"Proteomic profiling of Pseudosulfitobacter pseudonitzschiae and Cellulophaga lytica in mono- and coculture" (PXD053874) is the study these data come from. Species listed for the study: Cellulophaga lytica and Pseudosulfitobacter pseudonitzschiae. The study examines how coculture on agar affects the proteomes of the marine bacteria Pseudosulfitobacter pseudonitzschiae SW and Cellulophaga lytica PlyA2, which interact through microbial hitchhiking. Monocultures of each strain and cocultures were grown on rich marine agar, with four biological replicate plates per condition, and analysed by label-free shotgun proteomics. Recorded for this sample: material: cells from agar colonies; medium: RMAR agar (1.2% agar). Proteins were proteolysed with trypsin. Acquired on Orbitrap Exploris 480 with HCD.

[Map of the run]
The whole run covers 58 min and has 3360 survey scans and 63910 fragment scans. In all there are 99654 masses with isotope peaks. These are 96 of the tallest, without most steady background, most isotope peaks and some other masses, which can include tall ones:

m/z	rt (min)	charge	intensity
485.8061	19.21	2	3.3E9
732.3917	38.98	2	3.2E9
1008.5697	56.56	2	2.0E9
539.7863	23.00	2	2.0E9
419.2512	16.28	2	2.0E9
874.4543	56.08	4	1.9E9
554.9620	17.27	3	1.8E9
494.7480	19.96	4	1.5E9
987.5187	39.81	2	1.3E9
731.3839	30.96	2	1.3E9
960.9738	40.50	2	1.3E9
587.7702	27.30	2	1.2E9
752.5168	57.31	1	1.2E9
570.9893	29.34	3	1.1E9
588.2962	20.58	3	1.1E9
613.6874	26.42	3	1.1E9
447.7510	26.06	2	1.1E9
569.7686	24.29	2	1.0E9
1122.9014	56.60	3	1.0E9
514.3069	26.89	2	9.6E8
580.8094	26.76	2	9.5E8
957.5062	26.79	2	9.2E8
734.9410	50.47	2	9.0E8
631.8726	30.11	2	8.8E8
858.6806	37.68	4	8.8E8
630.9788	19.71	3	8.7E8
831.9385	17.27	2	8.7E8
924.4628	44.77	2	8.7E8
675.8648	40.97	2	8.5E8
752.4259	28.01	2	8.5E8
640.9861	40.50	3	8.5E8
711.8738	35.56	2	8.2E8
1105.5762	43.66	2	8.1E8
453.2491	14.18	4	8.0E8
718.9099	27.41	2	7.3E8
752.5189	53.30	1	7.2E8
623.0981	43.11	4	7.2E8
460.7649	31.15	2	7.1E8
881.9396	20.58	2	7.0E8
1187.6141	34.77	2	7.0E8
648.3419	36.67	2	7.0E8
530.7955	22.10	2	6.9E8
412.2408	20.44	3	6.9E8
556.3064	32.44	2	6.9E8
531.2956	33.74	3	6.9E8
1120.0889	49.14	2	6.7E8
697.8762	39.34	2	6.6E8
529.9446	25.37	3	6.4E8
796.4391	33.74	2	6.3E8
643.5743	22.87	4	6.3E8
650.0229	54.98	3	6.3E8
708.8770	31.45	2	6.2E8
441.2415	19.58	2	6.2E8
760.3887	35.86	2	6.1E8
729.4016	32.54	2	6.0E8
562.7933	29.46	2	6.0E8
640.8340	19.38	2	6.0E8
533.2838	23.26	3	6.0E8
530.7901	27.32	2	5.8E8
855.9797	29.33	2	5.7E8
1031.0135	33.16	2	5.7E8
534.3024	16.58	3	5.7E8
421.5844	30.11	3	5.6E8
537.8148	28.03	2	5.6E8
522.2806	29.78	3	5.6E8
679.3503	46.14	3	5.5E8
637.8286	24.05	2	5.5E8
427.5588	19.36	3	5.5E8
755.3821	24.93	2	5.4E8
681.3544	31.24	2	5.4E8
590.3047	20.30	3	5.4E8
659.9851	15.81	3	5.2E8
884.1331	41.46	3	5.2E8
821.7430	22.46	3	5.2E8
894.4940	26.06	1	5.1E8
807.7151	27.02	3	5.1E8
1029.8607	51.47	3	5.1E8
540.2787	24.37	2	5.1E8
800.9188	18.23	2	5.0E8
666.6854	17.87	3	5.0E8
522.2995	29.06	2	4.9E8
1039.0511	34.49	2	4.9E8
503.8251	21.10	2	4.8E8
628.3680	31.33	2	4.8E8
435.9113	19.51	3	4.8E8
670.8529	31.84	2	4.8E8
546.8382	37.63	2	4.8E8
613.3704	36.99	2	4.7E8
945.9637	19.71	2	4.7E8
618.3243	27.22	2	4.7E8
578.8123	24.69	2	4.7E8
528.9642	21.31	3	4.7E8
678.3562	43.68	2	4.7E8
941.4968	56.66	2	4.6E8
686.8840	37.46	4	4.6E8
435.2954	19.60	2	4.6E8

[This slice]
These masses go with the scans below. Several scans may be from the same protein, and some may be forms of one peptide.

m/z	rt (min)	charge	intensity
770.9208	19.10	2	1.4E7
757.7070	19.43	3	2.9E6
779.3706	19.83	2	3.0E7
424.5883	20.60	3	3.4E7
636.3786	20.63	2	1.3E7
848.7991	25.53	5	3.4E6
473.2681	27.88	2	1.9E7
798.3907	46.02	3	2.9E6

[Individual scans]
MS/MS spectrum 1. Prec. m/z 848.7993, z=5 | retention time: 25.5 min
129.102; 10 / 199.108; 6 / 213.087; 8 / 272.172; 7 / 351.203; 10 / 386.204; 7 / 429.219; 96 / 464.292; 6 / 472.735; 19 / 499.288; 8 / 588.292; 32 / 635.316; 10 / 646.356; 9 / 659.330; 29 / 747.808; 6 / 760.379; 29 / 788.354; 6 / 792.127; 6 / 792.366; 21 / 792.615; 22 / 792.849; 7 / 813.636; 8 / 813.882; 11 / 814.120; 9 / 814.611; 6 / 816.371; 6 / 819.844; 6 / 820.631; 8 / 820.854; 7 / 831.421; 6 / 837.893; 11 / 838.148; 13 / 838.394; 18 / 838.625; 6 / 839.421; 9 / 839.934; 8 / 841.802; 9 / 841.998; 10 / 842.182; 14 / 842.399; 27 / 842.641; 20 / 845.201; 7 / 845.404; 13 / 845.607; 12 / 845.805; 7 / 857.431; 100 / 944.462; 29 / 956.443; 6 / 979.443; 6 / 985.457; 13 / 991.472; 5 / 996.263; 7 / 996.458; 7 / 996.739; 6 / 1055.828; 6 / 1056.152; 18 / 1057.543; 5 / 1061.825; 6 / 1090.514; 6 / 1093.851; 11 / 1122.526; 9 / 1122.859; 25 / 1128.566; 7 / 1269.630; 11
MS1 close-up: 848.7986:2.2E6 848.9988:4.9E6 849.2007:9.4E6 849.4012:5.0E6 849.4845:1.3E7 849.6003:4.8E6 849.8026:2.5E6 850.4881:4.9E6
Ions assigned:
199.108  internal PT
213.087  internal PD
272.172  y2
386.204  internal EQK
429.219  y8(2+)
472.735  y9(2+)
588.292  y5
635.316  y12(2+)
659.330  y6
747.808  b14-17(2+)
760.379  y7
839.421  y8-18
845.201  prec-18(5+)
845.404  prec-18(5+) isotope
845.607  prec-18(5+) 2nd isotope
845.805  prec-18(5+) 3rd isotope
857.431  y8
944.462  y9
1057.543  y10
1269.630  y12
Top hit: QMGGHFGTHSLNEDGSWKNLTEQKNSSPDISPTAGQMPR (60%)

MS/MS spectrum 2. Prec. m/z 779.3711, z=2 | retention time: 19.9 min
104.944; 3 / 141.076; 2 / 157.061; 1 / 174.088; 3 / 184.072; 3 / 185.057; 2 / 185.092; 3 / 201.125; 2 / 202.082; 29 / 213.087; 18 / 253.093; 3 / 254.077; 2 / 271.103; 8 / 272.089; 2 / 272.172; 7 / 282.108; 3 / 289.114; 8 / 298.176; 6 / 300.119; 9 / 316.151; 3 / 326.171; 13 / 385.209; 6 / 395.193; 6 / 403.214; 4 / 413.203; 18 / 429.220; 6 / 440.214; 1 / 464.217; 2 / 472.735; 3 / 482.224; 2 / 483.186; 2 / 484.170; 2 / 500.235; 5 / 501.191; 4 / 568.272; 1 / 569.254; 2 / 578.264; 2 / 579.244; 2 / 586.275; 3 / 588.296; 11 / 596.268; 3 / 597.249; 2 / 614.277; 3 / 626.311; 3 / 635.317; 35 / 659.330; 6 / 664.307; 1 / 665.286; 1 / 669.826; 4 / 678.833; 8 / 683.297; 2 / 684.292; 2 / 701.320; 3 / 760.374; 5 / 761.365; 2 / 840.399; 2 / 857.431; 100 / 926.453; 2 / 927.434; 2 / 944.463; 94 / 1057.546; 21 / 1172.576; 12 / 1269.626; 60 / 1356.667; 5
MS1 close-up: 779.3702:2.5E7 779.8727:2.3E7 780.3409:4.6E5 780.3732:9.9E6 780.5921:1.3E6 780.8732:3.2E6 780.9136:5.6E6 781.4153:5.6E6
Ions assigned:
174.088  a2
184.072  b2-18
185.057  b2-17
185.092  internal SP
201.125  internal IS
202.082  b2
213.087  internal PD
271.103  b3-18
272.089  b3-17
272.172  y2
282.108  internal SPD-18
289.114  b3
298.176  internal ISP
300.119  internal SPD
316.151  internal DIS
326.171  internal PDI
403.214  y3
413.203  internal SPDI
429.220  y8(2+)
464.217  y9-17(2+)
472.735  y9(2+)
483.186  b5-18
484.170  b5-17
501.191  b5
588.296  y5
596.268  b6-18
597.249  b6-17
614.277  b6
626.311  y12-18(2+)
635.317  y12(2+)
659.330  y6
669.826  y13-18(2+)
678.833  y13(2+)
683.297  b7-18
760.374  y7
840.399  y8-17
857.431  y8
926.453  y9-18
927.434  y9-17
944.463  y9
1057.546  y10
1172.576  y11
1269.626  y12
1356.667  y13
Top hit: NSSPDISPTAGQMPR (99%)

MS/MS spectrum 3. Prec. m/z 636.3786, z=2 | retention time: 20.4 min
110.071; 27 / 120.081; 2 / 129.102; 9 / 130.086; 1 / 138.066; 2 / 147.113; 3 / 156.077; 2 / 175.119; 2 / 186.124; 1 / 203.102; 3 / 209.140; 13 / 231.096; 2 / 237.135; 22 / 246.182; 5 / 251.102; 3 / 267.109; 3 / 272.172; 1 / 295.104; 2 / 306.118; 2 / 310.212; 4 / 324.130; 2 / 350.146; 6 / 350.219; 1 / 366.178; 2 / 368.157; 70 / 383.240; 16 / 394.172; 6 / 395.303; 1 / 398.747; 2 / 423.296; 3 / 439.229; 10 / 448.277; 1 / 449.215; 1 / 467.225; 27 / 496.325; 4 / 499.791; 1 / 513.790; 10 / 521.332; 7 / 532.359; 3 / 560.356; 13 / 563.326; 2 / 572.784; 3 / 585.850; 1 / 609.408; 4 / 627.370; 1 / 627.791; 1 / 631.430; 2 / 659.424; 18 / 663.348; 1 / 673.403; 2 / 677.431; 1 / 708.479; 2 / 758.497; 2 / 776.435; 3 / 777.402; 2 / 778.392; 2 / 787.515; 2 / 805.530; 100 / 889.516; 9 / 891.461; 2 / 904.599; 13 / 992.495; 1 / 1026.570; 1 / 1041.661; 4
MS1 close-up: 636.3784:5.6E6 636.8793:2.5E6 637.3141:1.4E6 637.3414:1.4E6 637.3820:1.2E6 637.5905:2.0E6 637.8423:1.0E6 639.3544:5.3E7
Ions assigned:
110.071  imm H
129.102  y1-18
130.086  y1-17
147.113  y1
203.102  a2
209.140  internal HV-28
231.096  b2
237.135  internal HV
246.182  y2
267.109  internal EH
310.212  internal PVL
350.146  b3-18
350.219  internal IHV
366.178  internal EHV
368.157  b3
383.240  y3
423.296  internal PVLI
439.229  a4
449.215  b4-18
467.225  b4
496.325  y4
513.790  b9(2+)
521.332  y9(2+)
560.356  internal PVLIH
563.326  b10(2+)
585.850  y10(2+)
609.408  y5
627.370  prec-18(2+)
659.424  internal PVLIHV
663.348  b6
708.479  y6
776.435  b7
805.530  y7
889.516  b8
904.599  y8
1026.570  b9
1041.661  y9
Top hit: TEHVPVLIHVK (99%)

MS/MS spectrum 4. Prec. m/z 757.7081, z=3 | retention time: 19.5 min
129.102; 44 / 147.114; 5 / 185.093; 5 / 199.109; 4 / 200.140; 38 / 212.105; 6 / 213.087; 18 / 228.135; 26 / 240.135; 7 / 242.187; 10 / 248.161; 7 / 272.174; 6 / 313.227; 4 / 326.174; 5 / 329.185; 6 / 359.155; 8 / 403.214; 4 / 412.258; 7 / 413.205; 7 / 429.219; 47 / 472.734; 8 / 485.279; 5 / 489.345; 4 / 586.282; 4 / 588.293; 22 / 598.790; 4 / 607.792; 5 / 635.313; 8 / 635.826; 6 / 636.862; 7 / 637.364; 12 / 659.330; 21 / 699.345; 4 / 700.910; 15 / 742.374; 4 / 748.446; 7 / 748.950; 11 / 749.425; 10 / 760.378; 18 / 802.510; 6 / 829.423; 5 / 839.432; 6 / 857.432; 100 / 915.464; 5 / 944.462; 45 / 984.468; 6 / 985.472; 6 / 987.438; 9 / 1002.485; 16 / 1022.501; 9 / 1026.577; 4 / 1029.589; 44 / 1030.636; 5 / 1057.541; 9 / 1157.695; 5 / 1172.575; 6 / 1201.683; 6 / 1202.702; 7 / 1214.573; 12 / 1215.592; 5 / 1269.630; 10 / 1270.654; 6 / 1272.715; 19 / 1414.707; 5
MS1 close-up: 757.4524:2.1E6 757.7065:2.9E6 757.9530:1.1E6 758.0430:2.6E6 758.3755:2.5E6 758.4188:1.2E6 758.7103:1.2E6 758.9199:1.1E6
Relative to scan 2, this peptide measures about 713.37 Da heavier. Recurring here: that scan's y8, y8(2+), y9, y9(2+), y10, y11, y12 and y12(2+). Moved by the same mass: scan 2's b2 to 915.464 (b8 here), b3 to 1002.485 (b9 here), b5 to 1214.573 (b11 here).
Ions assigned:
185.093  internal SP
199.109  internal PT
200.140  a2
213.087  internal PD
228.135  b2
272.174  y2
326.174  internal PDI
329.185  b3
359.155  internal TEQ
403.214  y3
413.205  internal SPDI
429.219  y8(2+)
472.734  y9(2+)
586.282  b5
588.293  y5
598.790  b11-18(2+)
607.792  b11(2+)
635.313  y12(2+)
659.330  y6
699.345  b13-17(2+)
742.374  y7-18
760.378  y7
839.432  y8-18
857.432  y8
915.464  b8
944.462  y9
984.468  b9-18
985.472  b9-17
1002.485  b9
1022.501  y19(2+)
1057.541  y10
1172.575  y11
1214.573  b11
1269.630  y12
1414.707  b13
Top hit: NLTEQKNSSPDISPTAGQMPR (99%)

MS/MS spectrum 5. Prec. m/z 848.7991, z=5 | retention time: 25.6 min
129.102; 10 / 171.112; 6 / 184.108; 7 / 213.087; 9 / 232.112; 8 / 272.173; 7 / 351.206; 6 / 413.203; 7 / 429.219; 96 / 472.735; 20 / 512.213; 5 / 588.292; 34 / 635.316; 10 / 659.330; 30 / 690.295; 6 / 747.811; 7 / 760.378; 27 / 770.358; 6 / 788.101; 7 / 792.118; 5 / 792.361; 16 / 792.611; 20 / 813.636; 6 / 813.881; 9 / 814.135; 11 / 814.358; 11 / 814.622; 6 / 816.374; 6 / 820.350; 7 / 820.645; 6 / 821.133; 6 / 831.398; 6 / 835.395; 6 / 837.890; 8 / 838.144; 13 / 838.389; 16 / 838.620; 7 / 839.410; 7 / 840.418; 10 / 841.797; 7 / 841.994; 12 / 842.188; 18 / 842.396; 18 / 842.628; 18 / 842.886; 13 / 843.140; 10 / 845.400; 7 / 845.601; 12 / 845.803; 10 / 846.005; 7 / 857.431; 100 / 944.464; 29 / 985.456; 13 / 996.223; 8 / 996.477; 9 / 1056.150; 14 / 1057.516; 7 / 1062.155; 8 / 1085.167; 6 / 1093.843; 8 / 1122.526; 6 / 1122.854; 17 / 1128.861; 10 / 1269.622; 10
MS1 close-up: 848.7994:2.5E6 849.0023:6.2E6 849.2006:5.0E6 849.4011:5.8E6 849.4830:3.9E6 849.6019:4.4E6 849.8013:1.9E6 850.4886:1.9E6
Relative to scan 4, this peptide measures about 1968.86 Da heavier. Shared peaks include that scan's y6, y7, y8, y8(2+), y9, y9(2+), y12 and y12(2+).
Ions assigned:
213.087  internal PD
232.112  a2
272.173  y2
413.203  internal SPDI
429.219  y8(2+)
472.735  y9(2+)
512.213  b10-17(2+)
588.292  y5
635.316  y12(2+)
659.330  y6
690.295  b13-17(2+)
747.811  b14-17(2+)
760.378  y7
770.358  y15-18(2+)
845.400  prec-17(5+)
845.601  prec-17(5+) isotope
845.803  prec-17(5+) 2nd isotope
846.005  prec-17(5+) 3rd isotope
857.431  y8
944.464  y9
1269.622  y12
Top hit: QMGGHFGTHSLNEDGSWKNLTEQKNSSPDISPTAGQMPR (60%)

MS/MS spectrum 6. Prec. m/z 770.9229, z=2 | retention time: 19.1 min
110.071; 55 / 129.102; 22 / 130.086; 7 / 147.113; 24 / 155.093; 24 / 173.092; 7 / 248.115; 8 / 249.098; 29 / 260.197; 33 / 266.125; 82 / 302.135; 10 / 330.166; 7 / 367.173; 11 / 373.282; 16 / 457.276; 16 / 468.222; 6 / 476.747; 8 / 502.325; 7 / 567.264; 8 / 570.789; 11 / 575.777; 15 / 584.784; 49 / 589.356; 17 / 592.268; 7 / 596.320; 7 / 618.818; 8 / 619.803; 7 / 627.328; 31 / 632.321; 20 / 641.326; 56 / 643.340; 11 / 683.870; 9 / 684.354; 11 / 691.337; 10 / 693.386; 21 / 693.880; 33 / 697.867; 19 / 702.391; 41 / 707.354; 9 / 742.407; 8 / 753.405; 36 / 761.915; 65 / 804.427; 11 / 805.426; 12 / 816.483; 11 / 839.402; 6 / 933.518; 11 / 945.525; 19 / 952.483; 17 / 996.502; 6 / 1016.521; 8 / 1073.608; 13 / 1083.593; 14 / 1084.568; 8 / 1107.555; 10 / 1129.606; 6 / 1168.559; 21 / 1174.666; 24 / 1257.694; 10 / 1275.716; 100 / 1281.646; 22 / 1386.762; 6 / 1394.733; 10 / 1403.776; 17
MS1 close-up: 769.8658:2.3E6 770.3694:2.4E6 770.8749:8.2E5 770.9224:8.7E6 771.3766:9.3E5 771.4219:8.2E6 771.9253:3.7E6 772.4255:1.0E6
Ions assigned:
110.071  imm H
129.102  y1-18
130.086  y1-17
147.113  y1
248.115  b2-18
249.098  b2-17
260.197  y2
266.125  b2
330.166  internal ISE
367.173  b3
373.282  y3
468.222  b4
476.747  b8(2+)
502.325  y4
575.777  b10-18(2+)
584.784  b10(2+)
589.356  y5
596.320  b5
632.321  b11-18(2+)
641.326  b11(2+)
693.386  y12-18(2+)
693.880  y12-17(2+)
697.867  b12(2+)
702.391  y12(2+)
707.354  b6-18
761.915  prec-18(2+)
816.483  y7
839.402  b7
945.525  y8
952.483  b8
1168.559  b10
1174.666  y10
1275.716  y11
1281.646  b11
1394.733  b12
1403.776  y12
Top hit: HQTTKENISEILK (99%)

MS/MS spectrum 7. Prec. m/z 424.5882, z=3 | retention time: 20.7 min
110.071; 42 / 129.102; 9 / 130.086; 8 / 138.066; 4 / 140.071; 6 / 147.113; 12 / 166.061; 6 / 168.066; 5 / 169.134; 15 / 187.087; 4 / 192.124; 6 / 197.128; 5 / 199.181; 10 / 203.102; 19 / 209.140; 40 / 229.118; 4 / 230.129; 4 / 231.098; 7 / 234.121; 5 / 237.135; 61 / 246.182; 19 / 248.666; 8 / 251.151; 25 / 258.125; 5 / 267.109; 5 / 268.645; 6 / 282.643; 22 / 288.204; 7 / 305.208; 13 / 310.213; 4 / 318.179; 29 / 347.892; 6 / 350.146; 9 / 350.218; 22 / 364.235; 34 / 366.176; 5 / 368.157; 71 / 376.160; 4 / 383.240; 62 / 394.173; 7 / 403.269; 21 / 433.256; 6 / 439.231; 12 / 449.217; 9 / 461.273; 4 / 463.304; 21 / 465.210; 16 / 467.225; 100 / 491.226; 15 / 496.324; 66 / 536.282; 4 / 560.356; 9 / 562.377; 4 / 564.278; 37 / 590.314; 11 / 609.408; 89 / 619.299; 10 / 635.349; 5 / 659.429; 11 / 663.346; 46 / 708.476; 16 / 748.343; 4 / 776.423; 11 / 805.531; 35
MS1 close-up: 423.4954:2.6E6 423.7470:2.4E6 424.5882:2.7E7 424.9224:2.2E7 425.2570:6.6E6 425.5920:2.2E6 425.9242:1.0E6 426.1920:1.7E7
The same neutral mass as scan 3, in a different charge state and at about the same time. Shared peaks include scan 3's b7, y1, y2, y3, y4, y5, y6 and y7.
Ions assigned:
110.071  imm H
129.102  y1-18
130.086  y1-17
147.113  y1
169.134  internal VP-28
192.124  y3(2+)
197.128  internal VP
203.102  a2
209.140  internal HV-28
231.098  b2
237.135  internal HV
246.182  y2
248.666  y4(2+)
251.151  internal IH
267.109  internal EH
282.643  b5(2+)
305.208  y5(2+)
310.213  internal PVL
347.892  y9(3+)
350.146  b3-18
350.218  internal IHV
364.235  internal LIH
366.176  internal EHV
368.157  b3
383.240  y3
403.269  y7(2+)
433.256  internal HVPV
439.231  a4
449.217  b4-18
463.304  internal VLIH
467.225  b4
496.324  y4
536.282  a5
560.356  internal PVLIH
564.278  b5
609.408  y5
635.349  a6
659.429  internal PVLIHV
663.346  b6
708.476  y6
776.423  b7
805.531  y7
Top hit: TEHVPVLIHVK (99%)

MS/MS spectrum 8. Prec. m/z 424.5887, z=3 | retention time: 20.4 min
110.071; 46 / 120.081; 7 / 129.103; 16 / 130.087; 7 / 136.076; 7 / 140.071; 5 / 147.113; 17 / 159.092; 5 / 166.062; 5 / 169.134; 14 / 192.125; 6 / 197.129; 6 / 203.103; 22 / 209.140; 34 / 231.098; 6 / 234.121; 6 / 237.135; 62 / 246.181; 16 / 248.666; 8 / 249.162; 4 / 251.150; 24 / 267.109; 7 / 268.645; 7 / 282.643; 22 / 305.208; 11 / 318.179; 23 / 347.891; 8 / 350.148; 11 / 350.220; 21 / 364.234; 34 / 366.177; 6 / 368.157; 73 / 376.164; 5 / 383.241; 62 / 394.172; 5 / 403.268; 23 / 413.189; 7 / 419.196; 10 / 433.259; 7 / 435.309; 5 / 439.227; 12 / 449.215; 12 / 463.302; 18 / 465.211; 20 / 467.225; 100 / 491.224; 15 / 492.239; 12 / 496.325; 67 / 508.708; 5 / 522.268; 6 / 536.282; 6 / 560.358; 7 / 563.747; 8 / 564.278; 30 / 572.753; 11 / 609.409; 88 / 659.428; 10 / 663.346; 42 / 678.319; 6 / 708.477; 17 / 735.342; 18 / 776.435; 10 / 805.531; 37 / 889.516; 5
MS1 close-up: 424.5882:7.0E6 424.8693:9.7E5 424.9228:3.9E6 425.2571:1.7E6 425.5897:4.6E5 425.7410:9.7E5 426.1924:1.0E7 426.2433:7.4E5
Same precursor as scan 7 and at about the same time. Shared peaks include scan 7's y4, y4(2+), y5, y5(2+), y6, y7, y7(2+) and y9(3+).
Ions assigned:
110.071  imm H
129.103  y1-18
130.087  y1-17
147.113  y1
169.134  internal VP-28
192.125  y3(2+)
197.129  internal VP
203.103  a2
209.140  internal HV-28
231.098  b2
237.135  internal HV
246.181  y2
248.666  y4(2+)
251.150  internal IH
267.109  internal EH
282.643  b5(2+)
305.208  y5(2+)
347.891  y9(3+)
350.148  b3-18
350.220  internal IHV
364.234  internal LIH
366.177  internal EHV
368.157  b3
383.241  y3
403.268  y7(2+)
433.259  internal HVPV
449.215  b4-18
463.302  internal VLIH
467.225  b4
496.325  y4
536.282  a5
560.358  internal PVLIH
564.278  b5
609.409  y5
659.428  internal PVLIHV
663.346  b6
708.477  y6
776.435  b7
805.531  y7
889.516  b8
Top hit: TEHVPVLIHVK (99%)

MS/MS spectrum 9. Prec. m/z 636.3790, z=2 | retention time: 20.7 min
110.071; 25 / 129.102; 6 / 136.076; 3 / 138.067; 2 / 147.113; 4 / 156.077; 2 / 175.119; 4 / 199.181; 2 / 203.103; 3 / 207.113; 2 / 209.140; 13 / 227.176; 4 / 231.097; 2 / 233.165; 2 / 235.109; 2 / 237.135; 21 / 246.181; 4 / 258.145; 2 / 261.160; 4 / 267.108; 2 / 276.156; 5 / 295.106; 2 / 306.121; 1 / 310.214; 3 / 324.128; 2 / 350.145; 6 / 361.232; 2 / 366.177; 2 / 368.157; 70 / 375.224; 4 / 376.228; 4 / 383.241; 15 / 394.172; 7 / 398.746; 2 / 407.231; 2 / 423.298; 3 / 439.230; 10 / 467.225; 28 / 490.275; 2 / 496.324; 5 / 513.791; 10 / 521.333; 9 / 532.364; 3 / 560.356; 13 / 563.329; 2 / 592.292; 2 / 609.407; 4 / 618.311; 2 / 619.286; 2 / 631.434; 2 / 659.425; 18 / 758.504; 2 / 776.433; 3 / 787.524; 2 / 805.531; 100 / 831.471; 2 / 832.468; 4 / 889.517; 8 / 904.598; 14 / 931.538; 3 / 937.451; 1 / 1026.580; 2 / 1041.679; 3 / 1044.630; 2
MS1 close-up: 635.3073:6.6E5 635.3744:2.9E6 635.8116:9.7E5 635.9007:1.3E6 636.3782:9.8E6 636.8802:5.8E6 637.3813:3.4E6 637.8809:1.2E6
The same neutral mass as scan 7, at another charge and at about the same time. The peaks in common include scan 7's b4, b7, y1, y2, y3, y4, y5 and y7.
Ions assigned:
110.071  imm H
129.102  y1-18
147.113  y1
199.181  internal LI-28
203.103  a2
209.140  internal HV-28
227.176  internal LI
231.097  b2
237.135  internal HV
246.181  y2
267.108  internal EH
310.214  internal PVL
350.145  b3-18
366.177  internal EHV
368.157  b3
383.241  y3
423.298  internal PVLI
439.230  a4
467.225  b4
496.324  y4
513.791  b9(2+)
521.333  y9(2+)
560.356  internal PVLIH
563.329  b10(2+)
609.407  y5
659.425  internal PVLIHV
776.433  b7
805.531  y7
889.517  b8
904.598  y8
1026.580  b9
Top hit: TEHVPVLIHVK (99%)

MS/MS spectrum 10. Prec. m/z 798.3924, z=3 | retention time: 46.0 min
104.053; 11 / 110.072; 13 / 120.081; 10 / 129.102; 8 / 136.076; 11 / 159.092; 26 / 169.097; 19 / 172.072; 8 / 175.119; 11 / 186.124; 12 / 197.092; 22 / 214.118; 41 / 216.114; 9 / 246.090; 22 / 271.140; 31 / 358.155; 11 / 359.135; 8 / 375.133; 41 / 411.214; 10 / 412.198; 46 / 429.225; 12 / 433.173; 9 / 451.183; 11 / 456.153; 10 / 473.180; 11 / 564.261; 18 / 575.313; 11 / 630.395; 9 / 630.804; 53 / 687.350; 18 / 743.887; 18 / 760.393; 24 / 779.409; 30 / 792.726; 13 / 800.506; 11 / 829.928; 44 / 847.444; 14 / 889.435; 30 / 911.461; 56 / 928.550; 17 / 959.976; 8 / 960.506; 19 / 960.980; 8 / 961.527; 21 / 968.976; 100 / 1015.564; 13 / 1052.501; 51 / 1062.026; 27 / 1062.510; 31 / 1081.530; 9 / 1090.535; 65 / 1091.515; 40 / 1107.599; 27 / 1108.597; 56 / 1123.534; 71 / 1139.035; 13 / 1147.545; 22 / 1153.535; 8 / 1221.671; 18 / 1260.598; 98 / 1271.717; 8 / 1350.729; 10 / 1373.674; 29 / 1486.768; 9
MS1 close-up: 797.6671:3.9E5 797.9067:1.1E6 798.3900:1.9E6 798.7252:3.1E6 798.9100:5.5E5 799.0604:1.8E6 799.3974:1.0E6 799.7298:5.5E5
Ions assigned:
110.072  imm H
136.076  imm Y
159.092  imm W
172.072  internal NG
175.119  y1
186.124  a2
197.092  b2-17
214.118  b2
271.140  b3
359.135  internal GWD
451.183  internal DYTA
473.180  internal NGWD
575.313  y5
630.804  y11(2+)
687.350  y12(2+)
743.887  y13(2+)
760.393  y7
779.409  y14(2+)
829.928  y15(2+)
889.435  y8
911.461  y16(2+)
959.976  y17-18(2+)
968.976  y17(2+)
1052.501  y9
1062.026  y18(2+)
1081.530  y19-18(2+)
1090.535  y19(2+)
1123.534  y10
1139.035  y20-17(2+)
1147.545  y20(2+)
1260.598  y11
1373.674  y12
1486.768  y13
Top hit: VNGWDYTALIHAYENASEIAR (99%)

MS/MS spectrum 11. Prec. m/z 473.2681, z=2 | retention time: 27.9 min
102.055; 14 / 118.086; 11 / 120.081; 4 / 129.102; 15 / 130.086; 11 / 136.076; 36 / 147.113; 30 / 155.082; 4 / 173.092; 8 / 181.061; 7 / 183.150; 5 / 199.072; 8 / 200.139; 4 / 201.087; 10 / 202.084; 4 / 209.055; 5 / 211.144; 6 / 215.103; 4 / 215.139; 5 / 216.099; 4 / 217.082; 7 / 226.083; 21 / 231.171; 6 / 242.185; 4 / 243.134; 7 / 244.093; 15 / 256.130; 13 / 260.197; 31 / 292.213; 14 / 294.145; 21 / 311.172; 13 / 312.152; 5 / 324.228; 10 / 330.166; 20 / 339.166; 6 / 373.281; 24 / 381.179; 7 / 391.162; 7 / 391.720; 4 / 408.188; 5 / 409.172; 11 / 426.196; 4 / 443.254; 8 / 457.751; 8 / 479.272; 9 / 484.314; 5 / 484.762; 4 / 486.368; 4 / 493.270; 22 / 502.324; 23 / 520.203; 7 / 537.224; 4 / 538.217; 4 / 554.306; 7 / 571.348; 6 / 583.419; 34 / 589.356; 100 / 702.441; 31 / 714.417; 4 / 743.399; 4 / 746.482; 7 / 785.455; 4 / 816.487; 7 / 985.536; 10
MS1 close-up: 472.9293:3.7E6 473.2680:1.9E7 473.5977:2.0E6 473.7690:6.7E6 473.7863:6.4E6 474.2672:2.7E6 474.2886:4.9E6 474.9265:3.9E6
Relative to scan 6, this peptide measures about 595.31 Da lighter. The peaks in common include scan 6's y1, y2, y3, y4, y5 and y7. Moved by the same mass: scan 6's b7 to 244.093 (b2 here).
Ions assigned:
102.055  a1
129.102  y1-18
130.086  y1-17
147.113  y1
199.072  internal SE-18
215.139  internal EI-28
216.099  a2
217.082  internal SE
226.083  b2-18
242.185  y2-18
243.134  internal EI
244.093  b2
260.197  y2
330.166  internal ISE
339.166  b3-18
373.281  y3
426.196  b4-18
443.254  internal ISEI
484.314  y4-18
502.324  y4
571.348  y5-18
589.356  y5
702.441  y6
816.487  y7
Top hit: ENISEILK (99%)

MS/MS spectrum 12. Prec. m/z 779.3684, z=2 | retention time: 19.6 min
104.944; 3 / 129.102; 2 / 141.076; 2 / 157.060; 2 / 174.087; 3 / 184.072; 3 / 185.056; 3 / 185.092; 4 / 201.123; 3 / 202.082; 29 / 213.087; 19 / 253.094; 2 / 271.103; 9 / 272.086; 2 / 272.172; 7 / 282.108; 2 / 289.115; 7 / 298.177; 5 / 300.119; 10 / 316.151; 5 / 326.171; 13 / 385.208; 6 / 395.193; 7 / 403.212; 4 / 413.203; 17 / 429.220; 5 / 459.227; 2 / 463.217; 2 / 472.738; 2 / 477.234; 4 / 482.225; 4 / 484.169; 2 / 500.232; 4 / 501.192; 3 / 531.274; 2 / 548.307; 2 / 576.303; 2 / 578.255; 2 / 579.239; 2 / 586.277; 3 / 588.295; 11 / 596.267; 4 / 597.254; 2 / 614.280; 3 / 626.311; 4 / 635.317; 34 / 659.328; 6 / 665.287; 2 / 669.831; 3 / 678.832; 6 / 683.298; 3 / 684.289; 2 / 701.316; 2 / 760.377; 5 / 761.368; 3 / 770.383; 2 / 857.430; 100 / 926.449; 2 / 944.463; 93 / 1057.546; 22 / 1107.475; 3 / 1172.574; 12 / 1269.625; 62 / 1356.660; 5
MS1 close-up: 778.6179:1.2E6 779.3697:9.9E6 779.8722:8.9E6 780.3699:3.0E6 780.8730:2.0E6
Same precursor as scan 2 and at about the same time. The peaks in common include that scan's y9, y9(2+), y10, y11, y12, y12(2+), y13 and y13(2+).
Ions assigned:
174.087  a2
184.072  b2-18
185.056  b2-17
185.092  internal SP
201.123  internal IS
202.082  b2
213.087  internal PD
271.103  b3-18
272.086  b3-17
272.172  y2
282.108  internal SPD-18
289.115  b3
298.177  internal ISP
300.119  internal SPD
316.151  internal DIS
326.171  internal PDI
403.212  y3
413.203  internal SPDI
429.220  y8(2+)
472.738  y9(2+)
484.169  b5-17
501.192  b5
531.274  y4
588.295  y5
596.267  b6-18
597.254  b6-17
614.280  b6
626.311  y12-18(2+)
635.317  y12(2+)
659.328  y6
669.831  y13-18(2+)
678.832  y13(2+)
683.298  b7-18
684.289  b7-17
701.316  b7
760.377  y7
857.430  y8
926.449  y9-18
944.463  y9
1057.546  y10
1172.574  y11
1269.625  y12
1356.660  y13
Top hit: NSSPDISPTAGQMPR (99%)

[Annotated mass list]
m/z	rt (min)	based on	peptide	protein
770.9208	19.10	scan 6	HQTTKENISEILK	3-methyl-2-oxobutanoate dehydrogenase (2-methylpropanoyl-transferring) (F0RB19)
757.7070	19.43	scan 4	NLTEQKNSSPDISPTAGQMPR	3-methyl-2-oxobutanoate dehydrogenase (2-methylpropanoyl-transferring) (F0RB19)
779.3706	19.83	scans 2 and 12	NSSPDISPTAGQMPR	3-methyl-2-oxobutanoate dehydrogenase (2-methylpropanoyl-transferring) (F0RB19)
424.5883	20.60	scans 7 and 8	TEHVPVLIHVK	3-methyl-2-oxobutanoate dehydrogenase (2-methylpropanoyl-transferring) (F0RB19)
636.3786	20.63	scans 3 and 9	TEHVPVLIHVK	3-methyl-2-oxobutanoate dehydrogenase (2-methylpropanoyl-transferring) (F0RB19)
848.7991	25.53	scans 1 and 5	QMGGHFGTHSLNEDGSWKNLTEQKNSSPDISPTAGQMPR (uncertain)	3-methyl-2-oxobutanoate dehydrogenase (2-methylpropanoyl-transferring) (F0RB19), if the peptide is right
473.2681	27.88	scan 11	ENISEILK	3-methyl-2-oxobutanoate dehydrogenase (2-methylpropanoyl-transferring) (F0RB19)
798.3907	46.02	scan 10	VNGWDYTALIHAYENASEIAR	3-methyl-2-oxobutanoate dehydrogenase (2-methylpropanoyl-transferring) (F0RB19)

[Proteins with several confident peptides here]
- Scans 2, 3, 4, 6, 7, 8, 9, 10, 11 and 12: 6 peptides of 3-methyl-2-oxobutanoate dehydrogenase (2-methylpropanoyl-transferring) (Celly_2779, F0RB19). These scans cover residues 131-151, 226-238 and 254-285 of its 803 residues. Scans 1 and 5 may belong here too.